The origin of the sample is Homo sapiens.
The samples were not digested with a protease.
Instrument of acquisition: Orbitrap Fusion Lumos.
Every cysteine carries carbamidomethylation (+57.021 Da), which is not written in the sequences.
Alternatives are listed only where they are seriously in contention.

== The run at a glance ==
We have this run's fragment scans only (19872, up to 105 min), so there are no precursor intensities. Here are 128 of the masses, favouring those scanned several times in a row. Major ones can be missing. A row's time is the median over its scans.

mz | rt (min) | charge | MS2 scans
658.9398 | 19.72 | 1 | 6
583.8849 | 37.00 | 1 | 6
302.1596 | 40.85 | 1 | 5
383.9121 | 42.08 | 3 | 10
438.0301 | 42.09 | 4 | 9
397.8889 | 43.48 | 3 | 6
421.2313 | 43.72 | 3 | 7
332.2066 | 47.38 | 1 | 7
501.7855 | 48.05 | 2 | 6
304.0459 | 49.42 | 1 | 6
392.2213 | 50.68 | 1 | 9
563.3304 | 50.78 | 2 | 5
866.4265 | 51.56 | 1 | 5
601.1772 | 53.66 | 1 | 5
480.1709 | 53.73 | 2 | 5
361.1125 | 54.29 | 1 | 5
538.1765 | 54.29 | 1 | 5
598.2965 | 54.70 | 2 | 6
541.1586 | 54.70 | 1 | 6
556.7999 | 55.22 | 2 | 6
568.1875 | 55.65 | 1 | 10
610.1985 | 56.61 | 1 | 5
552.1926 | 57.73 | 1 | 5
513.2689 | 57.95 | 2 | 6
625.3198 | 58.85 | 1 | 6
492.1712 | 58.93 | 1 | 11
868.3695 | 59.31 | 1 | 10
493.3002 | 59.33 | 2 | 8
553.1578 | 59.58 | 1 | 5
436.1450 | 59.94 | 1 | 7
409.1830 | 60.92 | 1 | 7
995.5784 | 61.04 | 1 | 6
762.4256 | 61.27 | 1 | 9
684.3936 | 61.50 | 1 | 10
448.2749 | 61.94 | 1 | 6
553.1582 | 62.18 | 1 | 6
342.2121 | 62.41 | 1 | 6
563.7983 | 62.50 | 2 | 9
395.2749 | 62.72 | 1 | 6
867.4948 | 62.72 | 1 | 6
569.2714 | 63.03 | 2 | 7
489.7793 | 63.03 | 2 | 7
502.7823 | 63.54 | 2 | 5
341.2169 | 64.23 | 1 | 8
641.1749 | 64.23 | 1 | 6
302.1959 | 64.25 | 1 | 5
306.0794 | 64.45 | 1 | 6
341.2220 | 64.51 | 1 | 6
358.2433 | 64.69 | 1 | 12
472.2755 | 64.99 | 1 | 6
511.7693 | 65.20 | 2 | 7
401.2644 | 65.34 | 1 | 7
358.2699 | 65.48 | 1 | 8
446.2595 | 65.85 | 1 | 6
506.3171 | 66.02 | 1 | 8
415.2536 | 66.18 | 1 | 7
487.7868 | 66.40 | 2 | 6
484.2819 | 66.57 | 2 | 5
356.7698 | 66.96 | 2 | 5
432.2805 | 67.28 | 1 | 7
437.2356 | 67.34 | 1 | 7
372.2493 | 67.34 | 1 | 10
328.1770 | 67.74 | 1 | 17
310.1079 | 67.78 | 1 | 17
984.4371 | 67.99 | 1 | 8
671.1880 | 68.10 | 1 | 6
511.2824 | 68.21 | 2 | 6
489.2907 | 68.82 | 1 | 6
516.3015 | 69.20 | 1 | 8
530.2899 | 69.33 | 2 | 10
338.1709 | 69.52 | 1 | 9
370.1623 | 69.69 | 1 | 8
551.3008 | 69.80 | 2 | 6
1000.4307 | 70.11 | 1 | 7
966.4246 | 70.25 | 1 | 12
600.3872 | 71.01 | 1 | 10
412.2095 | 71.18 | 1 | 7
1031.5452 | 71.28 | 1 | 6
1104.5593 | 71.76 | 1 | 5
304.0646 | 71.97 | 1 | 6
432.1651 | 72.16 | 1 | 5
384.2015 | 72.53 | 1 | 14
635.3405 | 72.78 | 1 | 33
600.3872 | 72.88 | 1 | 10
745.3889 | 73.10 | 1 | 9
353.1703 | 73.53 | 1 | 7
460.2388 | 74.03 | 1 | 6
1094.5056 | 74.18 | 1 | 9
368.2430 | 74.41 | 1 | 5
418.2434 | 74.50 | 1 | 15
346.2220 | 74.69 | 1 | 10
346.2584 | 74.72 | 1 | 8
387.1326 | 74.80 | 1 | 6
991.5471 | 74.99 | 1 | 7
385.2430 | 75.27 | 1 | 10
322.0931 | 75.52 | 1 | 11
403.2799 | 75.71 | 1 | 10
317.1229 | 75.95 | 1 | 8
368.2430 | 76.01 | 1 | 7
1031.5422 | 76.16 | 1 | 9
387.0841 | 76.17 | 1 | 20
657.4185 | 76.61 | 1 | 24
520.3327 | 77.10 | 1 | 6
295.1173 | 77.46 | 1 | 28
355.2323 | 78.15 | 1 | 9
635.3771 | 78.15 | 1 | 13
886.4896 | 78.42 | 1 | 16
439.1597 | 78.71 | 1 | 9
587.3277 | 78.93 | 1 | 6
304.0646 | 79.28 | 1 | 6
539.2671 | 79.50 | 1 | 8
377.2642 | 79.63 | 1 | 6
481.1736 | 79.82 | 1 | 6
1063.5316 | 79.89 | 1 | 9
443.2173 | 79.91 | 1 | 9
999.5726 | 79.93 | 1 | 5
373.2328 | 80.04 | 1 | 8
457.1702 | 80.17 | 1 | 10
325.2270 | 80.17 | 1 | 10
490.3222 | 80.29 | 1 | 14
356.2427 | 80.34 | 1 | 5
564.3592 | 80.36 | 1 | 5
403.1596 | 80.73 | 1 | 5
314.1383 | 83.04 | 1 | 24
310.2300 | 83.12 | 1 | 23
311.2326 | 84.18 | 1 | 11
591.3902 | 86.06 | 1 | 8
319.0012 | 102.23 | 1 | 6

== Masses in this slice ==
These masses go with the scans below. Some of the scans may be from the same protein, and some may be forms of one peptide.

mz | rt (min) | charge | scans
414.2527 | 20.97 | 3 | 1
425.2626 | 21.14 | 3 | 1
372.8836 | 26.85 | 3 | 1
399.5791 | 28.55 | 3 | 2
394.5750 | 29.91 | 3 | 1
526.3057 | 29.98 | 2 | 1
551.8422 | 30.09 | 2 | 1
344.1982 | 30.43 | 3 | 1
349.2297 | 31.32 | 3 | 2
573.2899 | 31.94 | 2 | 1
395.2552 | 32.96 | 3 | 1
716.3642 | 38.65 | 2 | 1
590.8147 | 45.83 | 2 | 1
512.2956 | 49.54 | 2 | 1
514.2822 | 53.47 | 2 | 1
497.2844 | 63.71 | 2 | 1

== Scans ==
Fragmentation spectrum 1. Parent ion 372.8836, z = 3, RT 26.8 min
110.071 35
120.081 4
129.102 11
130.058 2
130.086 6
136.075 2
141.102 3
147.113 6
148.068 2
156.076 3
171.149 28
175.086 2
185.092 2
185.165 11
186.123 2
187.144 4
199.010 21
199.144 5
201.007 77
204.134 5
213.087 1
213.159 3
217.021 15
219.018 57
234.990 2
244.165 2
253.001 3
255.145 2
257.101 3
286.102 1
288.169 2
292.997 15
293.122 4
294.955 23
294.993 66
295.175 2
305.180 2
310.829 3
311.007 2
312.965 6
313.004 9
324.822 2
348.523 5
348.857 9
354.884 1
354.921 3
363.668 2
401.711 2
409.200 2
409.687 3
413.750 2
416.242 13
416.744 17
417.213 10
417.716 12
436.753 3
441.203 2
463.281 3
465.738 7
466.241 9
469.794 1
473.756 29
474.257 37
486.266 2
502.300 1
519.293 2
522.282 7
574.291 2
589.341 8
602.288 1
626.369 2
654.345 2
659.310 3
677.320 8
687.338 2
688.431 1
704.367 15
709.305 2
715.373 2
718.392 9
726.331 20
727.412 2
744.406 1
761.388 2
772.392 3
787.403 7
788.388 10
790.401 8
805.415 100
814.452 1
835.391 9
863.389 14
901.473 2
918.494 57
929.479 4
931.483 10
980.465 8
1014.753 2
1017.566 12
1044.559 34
Putative peptide: VVITDRQTGK - confident
Marked peaks: 129.102 (y1-H2O) | 130.086 (y1-NH3) | 147.113 (y1) | 171.149 (a2) | 186.123 (y2-H2O) | 199.144 (b2) | 204.134 (y2) | 295.175 (y5^2) | 305.180 (y3) | 486.266 (int(ITDR)) | 589.341 (y5) | 687.338 (y6-NH3) | 704.367 (y6) | 787.403 (y7-H2O) | 788.388 (y7-NH3) | 805.415 (y7) | 901.473 (y8-NH3) | 918.494 (y8) | 1017.566 (y9)

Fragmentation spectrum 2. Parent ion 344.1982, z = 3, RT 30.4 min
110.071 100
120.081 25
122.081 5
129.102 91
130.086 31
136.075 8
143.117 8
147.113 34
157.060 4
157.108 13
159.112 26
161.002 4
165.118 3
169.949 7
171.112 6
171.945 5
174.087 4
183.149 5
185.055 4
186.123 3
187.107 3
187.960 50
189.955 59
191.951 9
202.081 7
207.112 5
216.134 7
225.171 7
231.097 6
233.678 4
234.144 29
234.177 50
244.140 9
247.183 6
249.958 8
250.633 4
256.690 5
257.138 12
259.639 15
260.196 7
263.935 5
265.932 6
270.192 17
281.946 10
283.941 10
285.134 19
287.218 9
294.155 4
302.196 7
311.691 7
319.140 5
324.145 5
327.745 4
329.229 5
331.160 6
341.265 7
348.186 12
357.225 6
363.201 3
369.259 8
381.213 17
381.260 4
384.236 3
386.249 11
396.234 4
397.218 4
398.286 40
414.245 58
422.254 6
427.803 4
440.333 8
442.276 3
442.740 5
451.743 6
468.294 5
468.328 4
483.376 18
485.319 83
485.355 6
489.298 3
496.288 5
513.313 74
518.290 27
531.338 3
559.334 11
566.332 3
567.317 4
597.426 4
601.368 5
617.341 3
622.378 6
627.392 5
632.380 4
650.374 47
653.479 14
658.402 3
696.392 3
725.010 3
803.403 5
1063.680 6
Putative peptide: RSLGVHFSK - confident
Marked peaks: 110.071 (immonium H) | 120.081 (immonium F) | 129.102 (y1-H2O) | 130.086 (y1-NH3) | 147.113 (y1) | 216.134 (y2-H2O) | 234.144 (y2) | 244.140 (b2) | 250.633 (y4-H2O^2) | 259.639 (y4^2) | 294.155 (int(GVH)) | 329.229 (a3) | 357.225 (b3) | 363.201 (y3-H2O) | 381.213 (y3) | 386.249 (a4) | 396.234 (b4-H2O) | 397.218 (b4-NH3) | 414.245 (b4) | 442.740 (b8^2) | 485.319 (a5) | 496.288 (b5-NH3) | 513.313 (b5) | 617.341 (y5) | 622.378 (a6) | 650.374 (b6)

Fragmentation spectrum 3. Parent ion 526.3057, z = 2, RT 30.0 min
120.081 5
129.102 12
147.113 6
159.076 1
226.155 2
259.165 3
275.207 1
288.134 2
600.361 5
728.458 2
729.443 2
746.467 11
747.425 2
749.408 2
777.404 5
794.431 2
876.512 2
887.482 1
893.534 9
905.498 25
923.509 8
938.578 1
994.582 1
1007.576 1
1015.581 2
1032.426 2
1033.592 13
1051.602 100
Putative peptide: GTFPRAFKK - confident
Marked peaks: 120.081 (immonium F) | 129.102 (y1-H2O) | 147.113 (y1) | 159.076 (b2) | 275.207 (y2) | 288.134 (b3-H2O) | 600.361 (int(PRAFK)) | 729.443 (y6-NH3) | 746.467 (y6) | 749.408 (a7) | 777.404 (b7) | 876.512 (y7-NH3) | 887.482 (b8-H2O) | 893.534 (y7) | 905.498 (b8) | 994.582 (y8) | 1051.602 (p)

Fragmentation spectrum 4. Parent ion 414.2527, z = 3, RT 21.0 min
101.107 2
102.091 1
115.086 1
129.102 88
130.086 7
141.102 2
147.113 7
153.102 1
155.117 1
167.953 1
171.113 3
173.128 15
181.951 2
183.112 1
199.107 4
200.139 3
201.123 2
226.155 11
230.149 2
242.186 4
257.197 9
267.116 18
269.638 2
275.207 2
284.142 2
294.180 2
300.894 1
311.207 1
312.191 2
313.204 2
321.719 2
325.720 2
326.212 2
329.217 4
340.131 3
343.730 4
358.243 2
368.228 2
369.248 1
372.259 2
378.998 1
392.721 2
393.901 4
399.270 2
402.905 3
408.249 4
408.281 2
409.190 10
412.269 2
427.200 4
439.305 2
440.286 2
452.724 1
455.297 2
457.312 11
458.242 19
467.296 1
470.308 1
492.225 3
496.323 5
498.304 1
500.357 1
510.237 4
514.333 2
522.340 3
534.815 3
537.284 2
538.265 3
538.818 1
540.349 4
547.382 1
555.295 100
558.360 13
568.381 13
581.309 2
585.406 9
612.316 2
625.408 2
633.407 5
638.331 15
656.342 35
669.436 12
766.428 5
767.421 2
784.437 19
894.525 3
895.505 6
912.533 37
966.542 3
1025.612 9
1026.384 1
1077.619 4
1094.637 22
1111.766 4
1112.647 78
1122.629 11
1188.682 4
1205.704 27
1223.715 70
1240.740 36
Putative peptide: KTVKKTNFFK - tentative; alternatively KTVKKNTFFK - doubtful
These differ by one swap of neighbours.
Marked peaks under the best match: 101.107 (a1) | 129.102 (y1-H2O) | 130.086 (y1-NH3) | 147.113 (y1) | 173.128 (int(TV-CO)) | 183.112 (int(TV-H2O)) | 201.123 (int(TV)) | 230.149 (b2) | 257.197 (int(KK)) | 269.638 (y4-NH3^2) | 294.180 (y2) | 311.207 (b3-H2O) | 312.191 (b3-NH3) | 329.217 (b3) | 343.730 (b6^2) | 358.243 (int(KKT)) | 392.721 (y6^2) | 408.249 (p-H2O^3) | 409.190 (int(NFF)) | 439.305 (b4-H2O) | 440.286 (b4-NH3) | 457.312 (b4) | 510.237 (int(TNFF)) | 537.284 (y4-H2O) | 538.265 (y4-NH3) | 538.818 (b9-H2O^2) | 555.295 (y4) | 568.381 (b5-NH3) | 585.406 (b5) | 638.331 (y5-H2O) | 656.342 (y5) | 669.436 (b6-NH3) | 766.428 (y6-H2O) | 784.437 (y6) | 894.525 (y7-H2O) | 895.505 (y7-NH3) | 912.533 (y7) | 1077.619 (b9-NH3) | 1094.637 (b9) | 1112.647 (y9) | 1240.740 (p)

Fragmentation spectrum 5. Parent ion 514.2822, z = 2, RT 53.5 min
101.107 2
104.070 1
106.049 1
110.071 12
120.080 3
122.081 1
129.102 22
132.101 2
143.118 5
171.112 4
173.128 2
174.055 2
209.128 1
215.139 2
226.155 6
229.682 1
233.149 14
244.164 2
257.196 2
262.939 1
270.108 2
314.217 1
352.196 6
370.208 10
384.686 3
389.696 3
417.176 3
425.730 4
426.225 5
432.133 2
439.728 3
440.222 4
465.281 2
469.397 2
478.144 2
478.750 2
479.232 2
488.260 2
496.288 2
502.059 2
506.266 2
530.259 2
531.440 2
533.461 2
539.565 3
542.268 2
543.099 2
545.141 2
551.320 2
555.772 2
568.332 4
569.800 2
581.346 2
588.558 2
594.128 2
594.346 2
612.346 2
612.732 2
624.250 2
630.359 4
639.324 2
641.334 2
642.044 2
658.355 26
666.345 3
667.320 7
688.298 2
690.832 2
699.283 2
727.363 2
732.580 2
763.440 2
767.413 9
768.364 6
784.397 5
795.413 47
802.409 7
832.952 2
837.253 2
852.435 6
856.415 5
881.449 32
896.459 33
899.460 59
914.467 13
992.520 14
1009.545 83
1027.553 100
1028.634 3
Putative peptide: KPGDFIHTL - confident
Marked peaks: 101.107 (a1) | 110.071 (immonium H) | 120.080 (immonium F) | 132.101 (y1) | 209.128 (b2-NH3) | 215.139 (y2-H2O) | 226.155 (b2) | 233.149 (y2) | 270.108 (int(PGD)) | 352.196 (y3-H2O) | 370.208 (y3) | 389.696 (b7-NH3^2) | 417.176 (int(PGDF)) | 439.728 (b8-H2O^2) | 440.222 (b8-NH3^2) | 465.281 (y4-H2O) | 530.259 (int(PGDFI)) | 612.346 (y5-H2O) | 630.359 (y5) | 641.334 (b6-NH3) | 658.355 (b6) | 667.320 (int(PGDFIH)) | 767.413 (a7) | 784.397 (y7-H2O) | 795.413 (b7) | 802.409 (y7) | 881.449 (y8-H2O) | 896.459 (b8) | 899.460 (y8) | 1027.553 (p)

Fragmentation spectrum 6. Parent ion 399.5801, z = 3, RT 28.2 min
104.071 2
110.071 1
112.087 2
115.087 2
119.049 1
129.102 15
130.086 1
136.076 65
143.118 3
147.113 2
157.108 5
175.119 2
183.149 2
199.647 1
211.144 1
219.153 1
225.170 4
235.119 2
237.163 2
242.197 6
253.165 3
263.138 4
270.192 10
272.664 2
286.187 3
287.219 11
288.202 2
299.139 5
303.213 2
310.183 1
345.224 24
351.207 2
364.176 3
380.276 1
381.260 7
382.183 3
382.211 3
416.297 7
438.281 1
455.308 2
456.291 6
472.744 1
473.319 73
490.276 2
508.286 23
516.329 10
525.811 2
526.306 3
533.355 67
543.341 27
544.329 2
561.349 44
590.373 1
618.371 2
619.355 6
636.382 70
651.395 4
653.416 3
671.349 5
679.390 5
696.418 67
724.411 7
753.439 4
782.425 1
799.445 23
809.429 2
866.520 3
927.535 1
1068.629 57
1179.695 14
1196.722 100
Putative peptide: RLKYYGLRK - confident
Marked peaks: 112.087 (immonium R-NH3) | 129.102 (y1-H2O) | 130.086 (y1-NH3) | 136.076 (immonium Y) | 147.113 (y1) | 199.647 (b3^2) | 237.163 (y4^2) | 242.197 (a2) | 253.165 (b2-NH3) | 270.192 (b2) | 272.664 (b4-NH3^2) | 286.187 (y2-NH3) | 303.213 (y2) | 310.183 (y5-NH3^2) | 380.276 (b3-H2O) | 381.260 (b3-NH3) | 382.211 (b6-H2O^2) | 416.297 (y3) | 455.308 (y4-H2O) | 456.291 (y4-NH3) | 473.319 (y4) | 490.276 (int(YGLR)) | 525.811 (b8^2) | 533.355 (a4) | 543.341 (b4-H2O) | 561.349 (b4) | 619.355 (y5-NH3) | 636.382 (y5) | 696.418 (a5) | 724.411 (b5) | 782.425 (y6-NH3) | 799.445 (y6) | 927.535 (y7) | 1196.722 (p)

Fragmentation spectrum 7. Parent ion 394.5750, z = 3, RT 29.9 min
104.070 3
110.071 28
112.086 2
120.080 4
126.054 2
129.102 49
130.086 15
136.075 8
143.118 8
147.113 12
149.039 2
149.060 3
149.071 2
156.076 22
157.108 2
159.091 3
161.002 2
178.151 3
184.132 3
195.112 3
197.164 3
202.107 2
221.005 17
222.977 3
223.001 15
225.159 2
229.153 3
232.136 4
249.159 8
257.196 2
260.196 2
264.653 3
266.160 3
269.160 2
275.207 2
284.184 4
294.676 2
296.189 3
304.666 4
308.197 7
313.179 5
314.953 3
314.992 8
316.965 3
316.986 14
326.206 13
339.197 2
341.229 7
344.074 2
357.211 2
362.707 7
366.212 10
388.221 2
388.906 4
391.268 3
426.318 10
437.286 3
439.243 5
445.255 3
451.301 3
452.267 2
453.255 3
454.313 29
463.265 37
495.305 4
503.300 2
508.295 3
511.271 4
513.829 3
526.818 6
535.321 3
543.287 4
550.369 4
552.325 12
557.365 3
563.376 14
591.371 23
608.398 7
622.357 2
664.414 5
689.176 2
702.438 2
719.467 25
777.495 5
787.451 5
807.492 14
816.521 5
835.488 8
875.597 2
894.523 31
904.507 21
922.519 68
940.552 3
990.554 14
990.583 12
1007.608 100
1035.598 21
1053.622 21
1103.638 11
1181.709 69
Putative peptide: KKHKERDLK - fairly confident
Marked peaks: 110.071 (immonium H) | 112.086 (immonium R-NH3) | 129.102 (b2^2) | 130.086 (y1-NH3) | 147.113 (y1) | 257.196 (b2) | 260.196 (y2) | 357.211 (y3-H2O) | 453.255 (b7-NH3^2) | 463.265 (y7^2) | 807.492 (b6) | 894.523 (a7) | 904.507 (b7-H2O) | 922.519 (b7) | 1007.608 (a8) | 1035.598 (b8) | 1053.622 (y8) | 1181.709 (p)
Further peaks fit a co-eluting peptide: RLALHKPPLH, 3+, precursor 394.58. Ions: 156.076 (y1) | 269.160 (y2) | 341.229 (b3) | 366.212 (y3) | 454.313 (b4) | 591.371 (b5) | 719.467 (b6) | 816.521 (b7)

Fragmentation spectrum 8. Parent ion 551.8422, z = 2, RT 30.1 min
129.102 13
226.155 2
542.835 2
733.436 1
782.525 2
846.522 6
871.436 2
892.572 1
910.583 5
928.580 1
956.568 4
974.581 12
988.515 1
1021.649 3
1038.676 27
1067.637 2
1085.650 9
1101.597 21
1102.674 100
Putative peptide: KQLGRIM(ox)LK - fairly confident
Marked peaks: 129.102 (y1-H2O) | 542.835 (p-H2O^2) | 733.436 (y6) | 782.525 (y7-CH4SO) | 846.522 (y7) | 892.572 (b8-CH4SO) | 910.583 (y8-CH4SO) | 928.580 (a8) | 956.568 (b8) | 974.581 (y8) | 1102.674 (p)

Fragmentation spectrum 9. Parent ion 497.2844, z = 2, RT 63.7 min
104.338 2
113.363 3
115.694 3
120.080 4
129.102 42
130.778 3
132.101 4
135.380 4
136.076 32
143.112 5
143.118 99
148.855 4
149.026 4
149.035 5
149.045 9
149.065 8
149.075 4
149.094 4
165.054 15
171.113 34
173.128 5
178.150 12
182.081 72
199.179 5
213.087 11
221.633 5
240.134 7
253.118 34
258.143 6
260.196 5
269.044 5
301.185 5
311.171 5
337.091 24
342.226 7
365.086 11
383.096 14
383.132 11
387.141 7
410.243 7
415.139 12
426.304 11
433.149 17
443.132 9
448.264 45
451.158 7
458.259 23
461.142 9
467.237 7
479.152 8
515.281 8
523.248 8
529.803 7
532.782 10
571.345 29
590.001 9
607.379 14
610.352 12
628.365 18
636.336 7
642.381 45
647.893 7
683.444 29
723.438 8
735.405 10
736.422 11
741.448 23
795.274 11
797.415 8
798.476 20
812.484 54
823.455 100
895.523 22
Putative peptide: GLSEKLLAY - confident
Marked peaks: 136.076 (immonium Y) | 143.118 (a2) | 171.113 (b2) | 182.081 (y1) | 240.134 (b3-H2O) | 253.118 (y2) | 258.143 (b3) | 426.304 (int(KLLA)) | 458.259 (int(LSEK)) | 515.281 (b5) | 607.379 (y5) | 610.352 (b6-H2O) | 628.365 (b6) | 723.438 (b7-H2O) | 736.422 (y6) | 741.448 (b7) | 812.484 (b8) | 823.455 (y7)
Further peaks fit a co-eluting peptide: VPDPNVIKL, 2+, precursor 497.80. Ions: 132.101 (y1) | 260.196 (y2) | 523.248 (b5) | 683.444 (y6) | 735.405 (b7) | 895.523 (y8)

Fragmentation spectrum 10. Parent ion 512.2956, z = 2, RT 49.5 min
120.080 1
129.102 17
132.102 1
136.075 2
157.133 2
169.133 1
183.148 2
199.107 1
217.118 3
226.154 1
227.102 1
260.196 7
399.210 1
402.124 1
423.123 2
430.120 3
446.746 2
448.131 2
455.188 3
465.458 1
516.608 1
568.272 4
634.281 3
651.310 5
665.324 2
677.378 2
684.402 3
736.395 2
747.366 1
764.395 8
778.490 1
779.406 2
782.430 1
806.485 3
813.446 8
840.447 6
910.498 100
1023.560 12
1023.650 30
Putative peptide: IPENNPVKL - confident
Marked peaks: 132.102 (y1) | 183.148 (a2) | 199.107 (int(PE-CO)) | 227.102 (int(PE)) | 260.196 (y2) | 446.746 (b8^2) | 455.188 (int(PENN)) | 568.272 (b5) | 651.310 (int(PENNPV)) | 665.324 (b6) | 684.402 (y6) | 736.395 (a7) | 747.366 (b7-NH3) | 764.395 (b7) | 813.446 (y7) | 910.498 (y8)

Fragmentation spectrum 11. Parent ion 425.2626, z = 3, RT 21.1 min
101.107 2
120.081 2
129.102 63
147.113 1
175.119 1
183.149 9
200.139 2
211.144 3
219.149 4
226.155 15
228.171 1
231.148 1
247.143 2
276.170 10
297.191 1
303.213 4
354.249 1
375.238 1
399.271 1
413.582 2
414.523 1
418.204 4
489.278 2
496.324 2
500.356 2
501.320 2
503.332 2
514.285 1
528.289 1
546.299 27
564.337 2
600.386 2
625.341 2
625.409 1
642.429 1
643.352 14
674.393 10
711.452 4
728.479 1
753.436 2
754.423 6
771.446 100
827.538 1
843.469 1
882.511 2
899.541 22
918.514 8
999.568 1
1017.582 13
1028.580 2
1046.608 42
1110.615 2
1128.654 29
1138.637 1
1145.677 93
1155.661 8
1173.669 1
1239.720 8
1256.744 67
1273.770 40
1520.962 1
Putative peptide: KVFKPKGADRK - confident
Marked peaks: 101.107 (a1) | 120.081 (immonium F) | 129.102 (y1-H2O) | 147.113 (y1) | 211.144 (b2-NH3) | 219.149 (int(VF-CO)) | 226.155 (int(KP)) | 228.171 (b2) | 247.143 (int(VF)) | 276.170 (int(FK)) | 303.213 (y2) | 354.249 (int(KPK)) | 375.238 (b3) | 489.278 (y4) | 501.320 (int(FKPK)) | 503.332 (b4) | 528.289 (y5-H2O) | 546.299 (y5) | 564.337 (b10^2) | 600.386 (b5) | 625.341 (int(PKGADR)) | 674.393 (y6) | 711.452 (b6-NH3) | 728.479 (b6) | 753.436 (y7-H2O) | 754.423 (y7-NH3) | 771.446 (y7) | 882.511 (y8-NH3) | 899.541 (y8) | 1046.608 (y9) | 1128.654 (y10-NH3) | 1145.677 (y10) | 1273.770 (p)

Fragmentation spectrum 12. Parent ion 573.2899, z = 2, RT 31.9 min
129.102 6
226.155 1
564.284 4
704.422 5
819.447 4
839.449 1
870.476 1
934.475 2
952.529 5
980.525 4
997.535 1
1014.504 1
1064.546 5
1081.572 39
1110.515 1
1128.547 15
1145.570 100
Putative peptide: NPDDRRIIM(ox) - fairly confident
Marked peaks: 564.284 (p-H2O^2) | 704.422 (y5) | 819.447 (y6) | 870.476 (y7-CH4SO) | 934.475 (y7) | 952.529 (a8) | 980.525 (b8) | 1014.504 (y8-NH3) | 1145.570 (p)

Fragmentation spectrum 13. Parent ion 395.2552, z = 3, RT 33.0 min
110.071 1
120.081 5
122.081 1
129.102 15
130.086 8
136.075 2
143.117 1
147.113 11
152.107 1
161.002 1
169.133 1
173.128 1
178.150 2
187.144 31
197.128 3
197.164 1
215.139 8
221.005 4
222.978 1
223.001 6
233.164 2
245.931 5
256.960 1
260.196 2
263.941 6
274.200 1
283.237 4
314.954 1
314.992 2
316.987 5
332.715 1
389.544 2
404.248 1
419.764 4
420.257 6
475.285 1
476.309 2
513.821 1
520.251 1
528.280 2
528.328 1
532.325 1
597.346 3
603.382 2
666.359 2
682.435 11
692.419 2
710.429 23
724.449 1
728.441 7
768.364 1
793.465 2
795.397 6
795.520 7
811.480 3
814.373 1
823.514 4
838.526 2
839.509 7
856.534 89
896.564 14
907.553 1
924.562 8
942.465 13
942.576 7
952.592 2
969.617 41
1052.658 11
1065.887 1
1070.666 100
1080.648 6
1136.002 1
Putative peptide: ITIPRKAGSLK - confident
Marked peaks: 129.102 (y1-H2O) | 130.086 (y1-NH3) | 147.113 (y1) | 187.144 (a2) | 197.128 (b2-H2O) | 215.139 (b2) | 260.196 (y2) | 404.248 (y4) | 419.764 (y8-H2O^2) | 420.257 (y8-NH3^2) | 475.285 (y5) | 476.309 (y9-H2O^2) | 597.346 (int(PRKAGS)) | 603.382 (y6) | 838.526 (y8-H2O) | 839.509 (y8-NH3) | 856.534 (y8) | 896.564 (a9) | 924.562 (b9) | 952.592 (y9-NH3) | 969.617 (y9) | 1052.658 (y10-H2O) | 1070.666 (y10)

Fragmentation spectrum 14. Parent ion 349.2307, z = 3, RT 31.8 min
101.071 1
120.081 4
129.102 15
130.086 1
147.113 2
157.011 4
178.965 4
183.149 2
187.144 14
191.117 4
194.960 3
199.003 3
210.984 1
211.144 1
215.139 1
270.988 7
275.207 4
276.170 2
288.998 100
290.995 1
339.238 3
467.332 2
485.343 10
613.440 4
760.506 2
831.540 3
Putative peptide: TLAFKPIKK - confident
Marked peaks: 120.081 (immonium F) | 129.102 (y1-H2O) | 130.086 (y1-NH3) | 147.113 (y1) | 187.144 (a2) | 215.139 (b2) | 275.207 (y2) | 339.238 (int(KPI)) | 467.332 (y4-H2O) | 485.343 (y4) | 613.440 (y5) | 760.506 (y6) | 831.540 (y7)

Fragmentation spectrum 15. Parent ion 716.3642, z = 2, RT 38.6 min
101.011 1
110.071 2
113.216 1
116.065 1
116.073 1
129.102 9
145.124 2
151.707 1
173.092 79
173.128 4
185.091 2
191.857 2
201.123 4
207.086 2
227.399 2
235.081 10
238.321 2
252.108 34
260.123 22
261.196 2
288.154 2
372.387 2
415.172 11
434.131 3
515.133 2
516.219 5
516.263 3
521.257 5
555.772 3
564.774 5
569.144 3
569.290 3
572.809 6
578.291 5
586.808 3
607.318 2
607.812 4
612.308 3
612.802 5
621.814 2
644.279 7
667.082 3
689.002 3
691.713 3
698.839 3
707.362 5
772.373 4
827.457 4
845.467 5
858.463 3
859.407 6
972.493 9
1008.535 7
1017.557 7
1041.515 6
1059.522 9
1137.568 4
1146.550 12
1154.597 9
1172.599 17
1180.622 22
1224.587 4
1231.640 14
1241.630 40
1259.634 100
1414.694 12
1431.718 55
Putative peptide: NHYTQKSLSLSPG - confident
Marked peaks: 110.071 (immonium H) | 173.092 (y2) | 173.128 (int(SL-CO)) | 185.091 (int(SP)) | 201.123 (int(SL)) | 235.081 (b2-NH3) | 252.108 (b2) | 260.123 (y3) | 288.154 (int(SLS)) | 415.172 (b3) | 516.219 (b4) | 521.257 (b9-H2O^2) | 578.291 (b10-NH3^2) | 586.808 (b10^2) | 621.814 (b11-NH3^2) | 644.279 (b5) | 707.362 (p-H2O^2) | 772.373 (b6) | 859.407 (b7) | 972.493 (b8) | 1017.557 (y10) | 1041.515 (b9-H2O) | 1059.522 (b9) | 1154.597 (b10-H2O) | 1172.599 (b10) | 1180.622 (y11) | 1231.640 (a11) | 1241.630 (b11-H2O) | 1259.634 (b11) | 1431.718 (p)

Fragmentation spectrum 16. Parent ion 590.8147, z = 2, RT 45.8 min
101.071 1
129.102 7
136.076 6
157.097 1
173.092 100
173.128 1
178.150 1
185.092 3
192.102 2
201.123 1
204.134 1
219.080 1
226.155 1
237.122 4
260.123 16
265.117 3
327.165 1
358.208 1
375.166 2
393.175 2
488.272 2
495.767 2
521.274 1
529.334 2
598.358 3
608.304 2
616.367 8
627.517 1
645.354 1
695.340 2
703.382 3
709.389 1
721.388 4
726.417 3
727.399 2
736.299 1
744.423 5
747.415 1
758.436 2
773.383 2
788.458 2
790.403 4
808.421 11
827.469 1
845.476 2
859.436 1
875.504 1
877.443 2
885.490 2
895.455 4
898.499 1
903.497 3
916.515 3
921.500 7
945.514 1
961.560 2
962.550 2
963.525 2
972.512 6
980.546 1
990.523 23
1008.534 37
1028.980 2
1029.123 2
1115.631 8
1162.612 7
Compared with scan 15, this peptide measures about 251.10 Da lighter. Recurring here: that scan's y2 and y3. Moved by the same mass: that scan's b4 to 265.117 (b2 here), b5 to 393.175 (b3 here), b6 to 521.274 (b4 here), b7 to 608.304 (b5 here), b8 to 721.388 (b6 here).
Putative peptide: YTQKSLSLSPG - confident
Marked peaks: 101.071 (immonium Q) | 136.076 (immonium Y) | 157.097 (int(SP-CO)) | 173.092 (y2) | 173.128 (int(SL-CO)) | 185.092 (int(SP)) | 201.123 (int(SL)) | 237.122 (a2) | 260.123 (y3) | 265.117 (b2) | 358.208 (int(TQK)) | 375.166 (b3-H2O) | 393.175 (b3) | 495.767 (b9-H2O^2) | 521.274 (b4) | 608.304 (b5) | 703.382 (b6-H2O) | 721.388 (b6) | 788.458 (y8) | 790.403 (b7-H2O) | 808.421 (b7) | 898.499 (y9-H2O) | 903.497 (b8-H2O) | 916.515 (y9) | 921.500 (b8) | 980.546 (a9) | 990.523 (b9-H2O) | 1008.534 (b9)

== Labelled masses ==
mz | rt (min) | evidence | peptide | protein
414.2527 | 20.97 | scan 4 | KTVKKTNFFK (only a guess) | -
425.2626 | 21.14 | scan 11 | KVFKPKGADRK | UBP1 (or a close relative)
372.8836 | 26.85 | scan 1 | VVITDRQTGK | RBM38 (or a close relative)
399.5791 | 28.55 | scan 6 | RLKYYGLRK | TOP2A
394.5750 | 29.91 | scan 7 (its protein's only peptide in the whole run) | KKHKERDLK | THRAP3 (rests on one peptide)
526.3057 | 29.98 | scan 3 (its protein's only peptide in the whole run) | GTFPRAFKK | BLOC1S4 (rests on one peptide)
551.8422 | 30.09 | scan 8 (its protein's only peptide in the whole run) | KQLGRIM(ox)LK | SNRPE (rests on one peptide)
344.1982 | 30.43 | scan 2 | RSLGVHFSK | ACAP1 (or a close relative)
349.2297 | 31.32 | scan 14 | TLAFKPIKK | TOP2A
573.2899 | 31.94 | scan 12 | NPDDRRIIM(ox) | TYMS
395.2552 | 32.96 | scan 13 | ITIPRKAGSLK | CENPC
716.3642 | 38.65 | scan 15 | NHYTQKSLSLSPG | Immunoglobulin gamma-1 heavy chain (P0DOX5)
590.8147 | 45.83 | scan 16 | YTQKSLSLSPG | Immunoglobulin gamma-1 heavy chain (P0DOX5)
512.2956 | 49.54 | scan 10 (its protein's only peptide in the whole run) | IPENNPVKL | F11R (rests on one peptide)
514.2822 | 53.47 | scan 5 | KPGDFIHTL | TYMS
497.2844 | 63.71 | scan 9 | GLSEKLLAY | GEMIN4

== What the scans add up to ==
- Scans 5 and 12: 2 peptides of Thymidylate synthase (TYMS, P04818). These scans cover residues 171-179 and 244-252 of its 313 residues.
- Scans 6 and 14: 2 peptides of DNA topoisomerase 2-alpha (TOP2A, P11388). These scans cover residues 1026-1034 and 1279-1287 of its 1531 residues.
- Scans 15 and 16: 2 peptides of Immunoglobulin gamma-1 heavy chain (P0DOX5). These scans cover residues 436-448 of its 449 residues.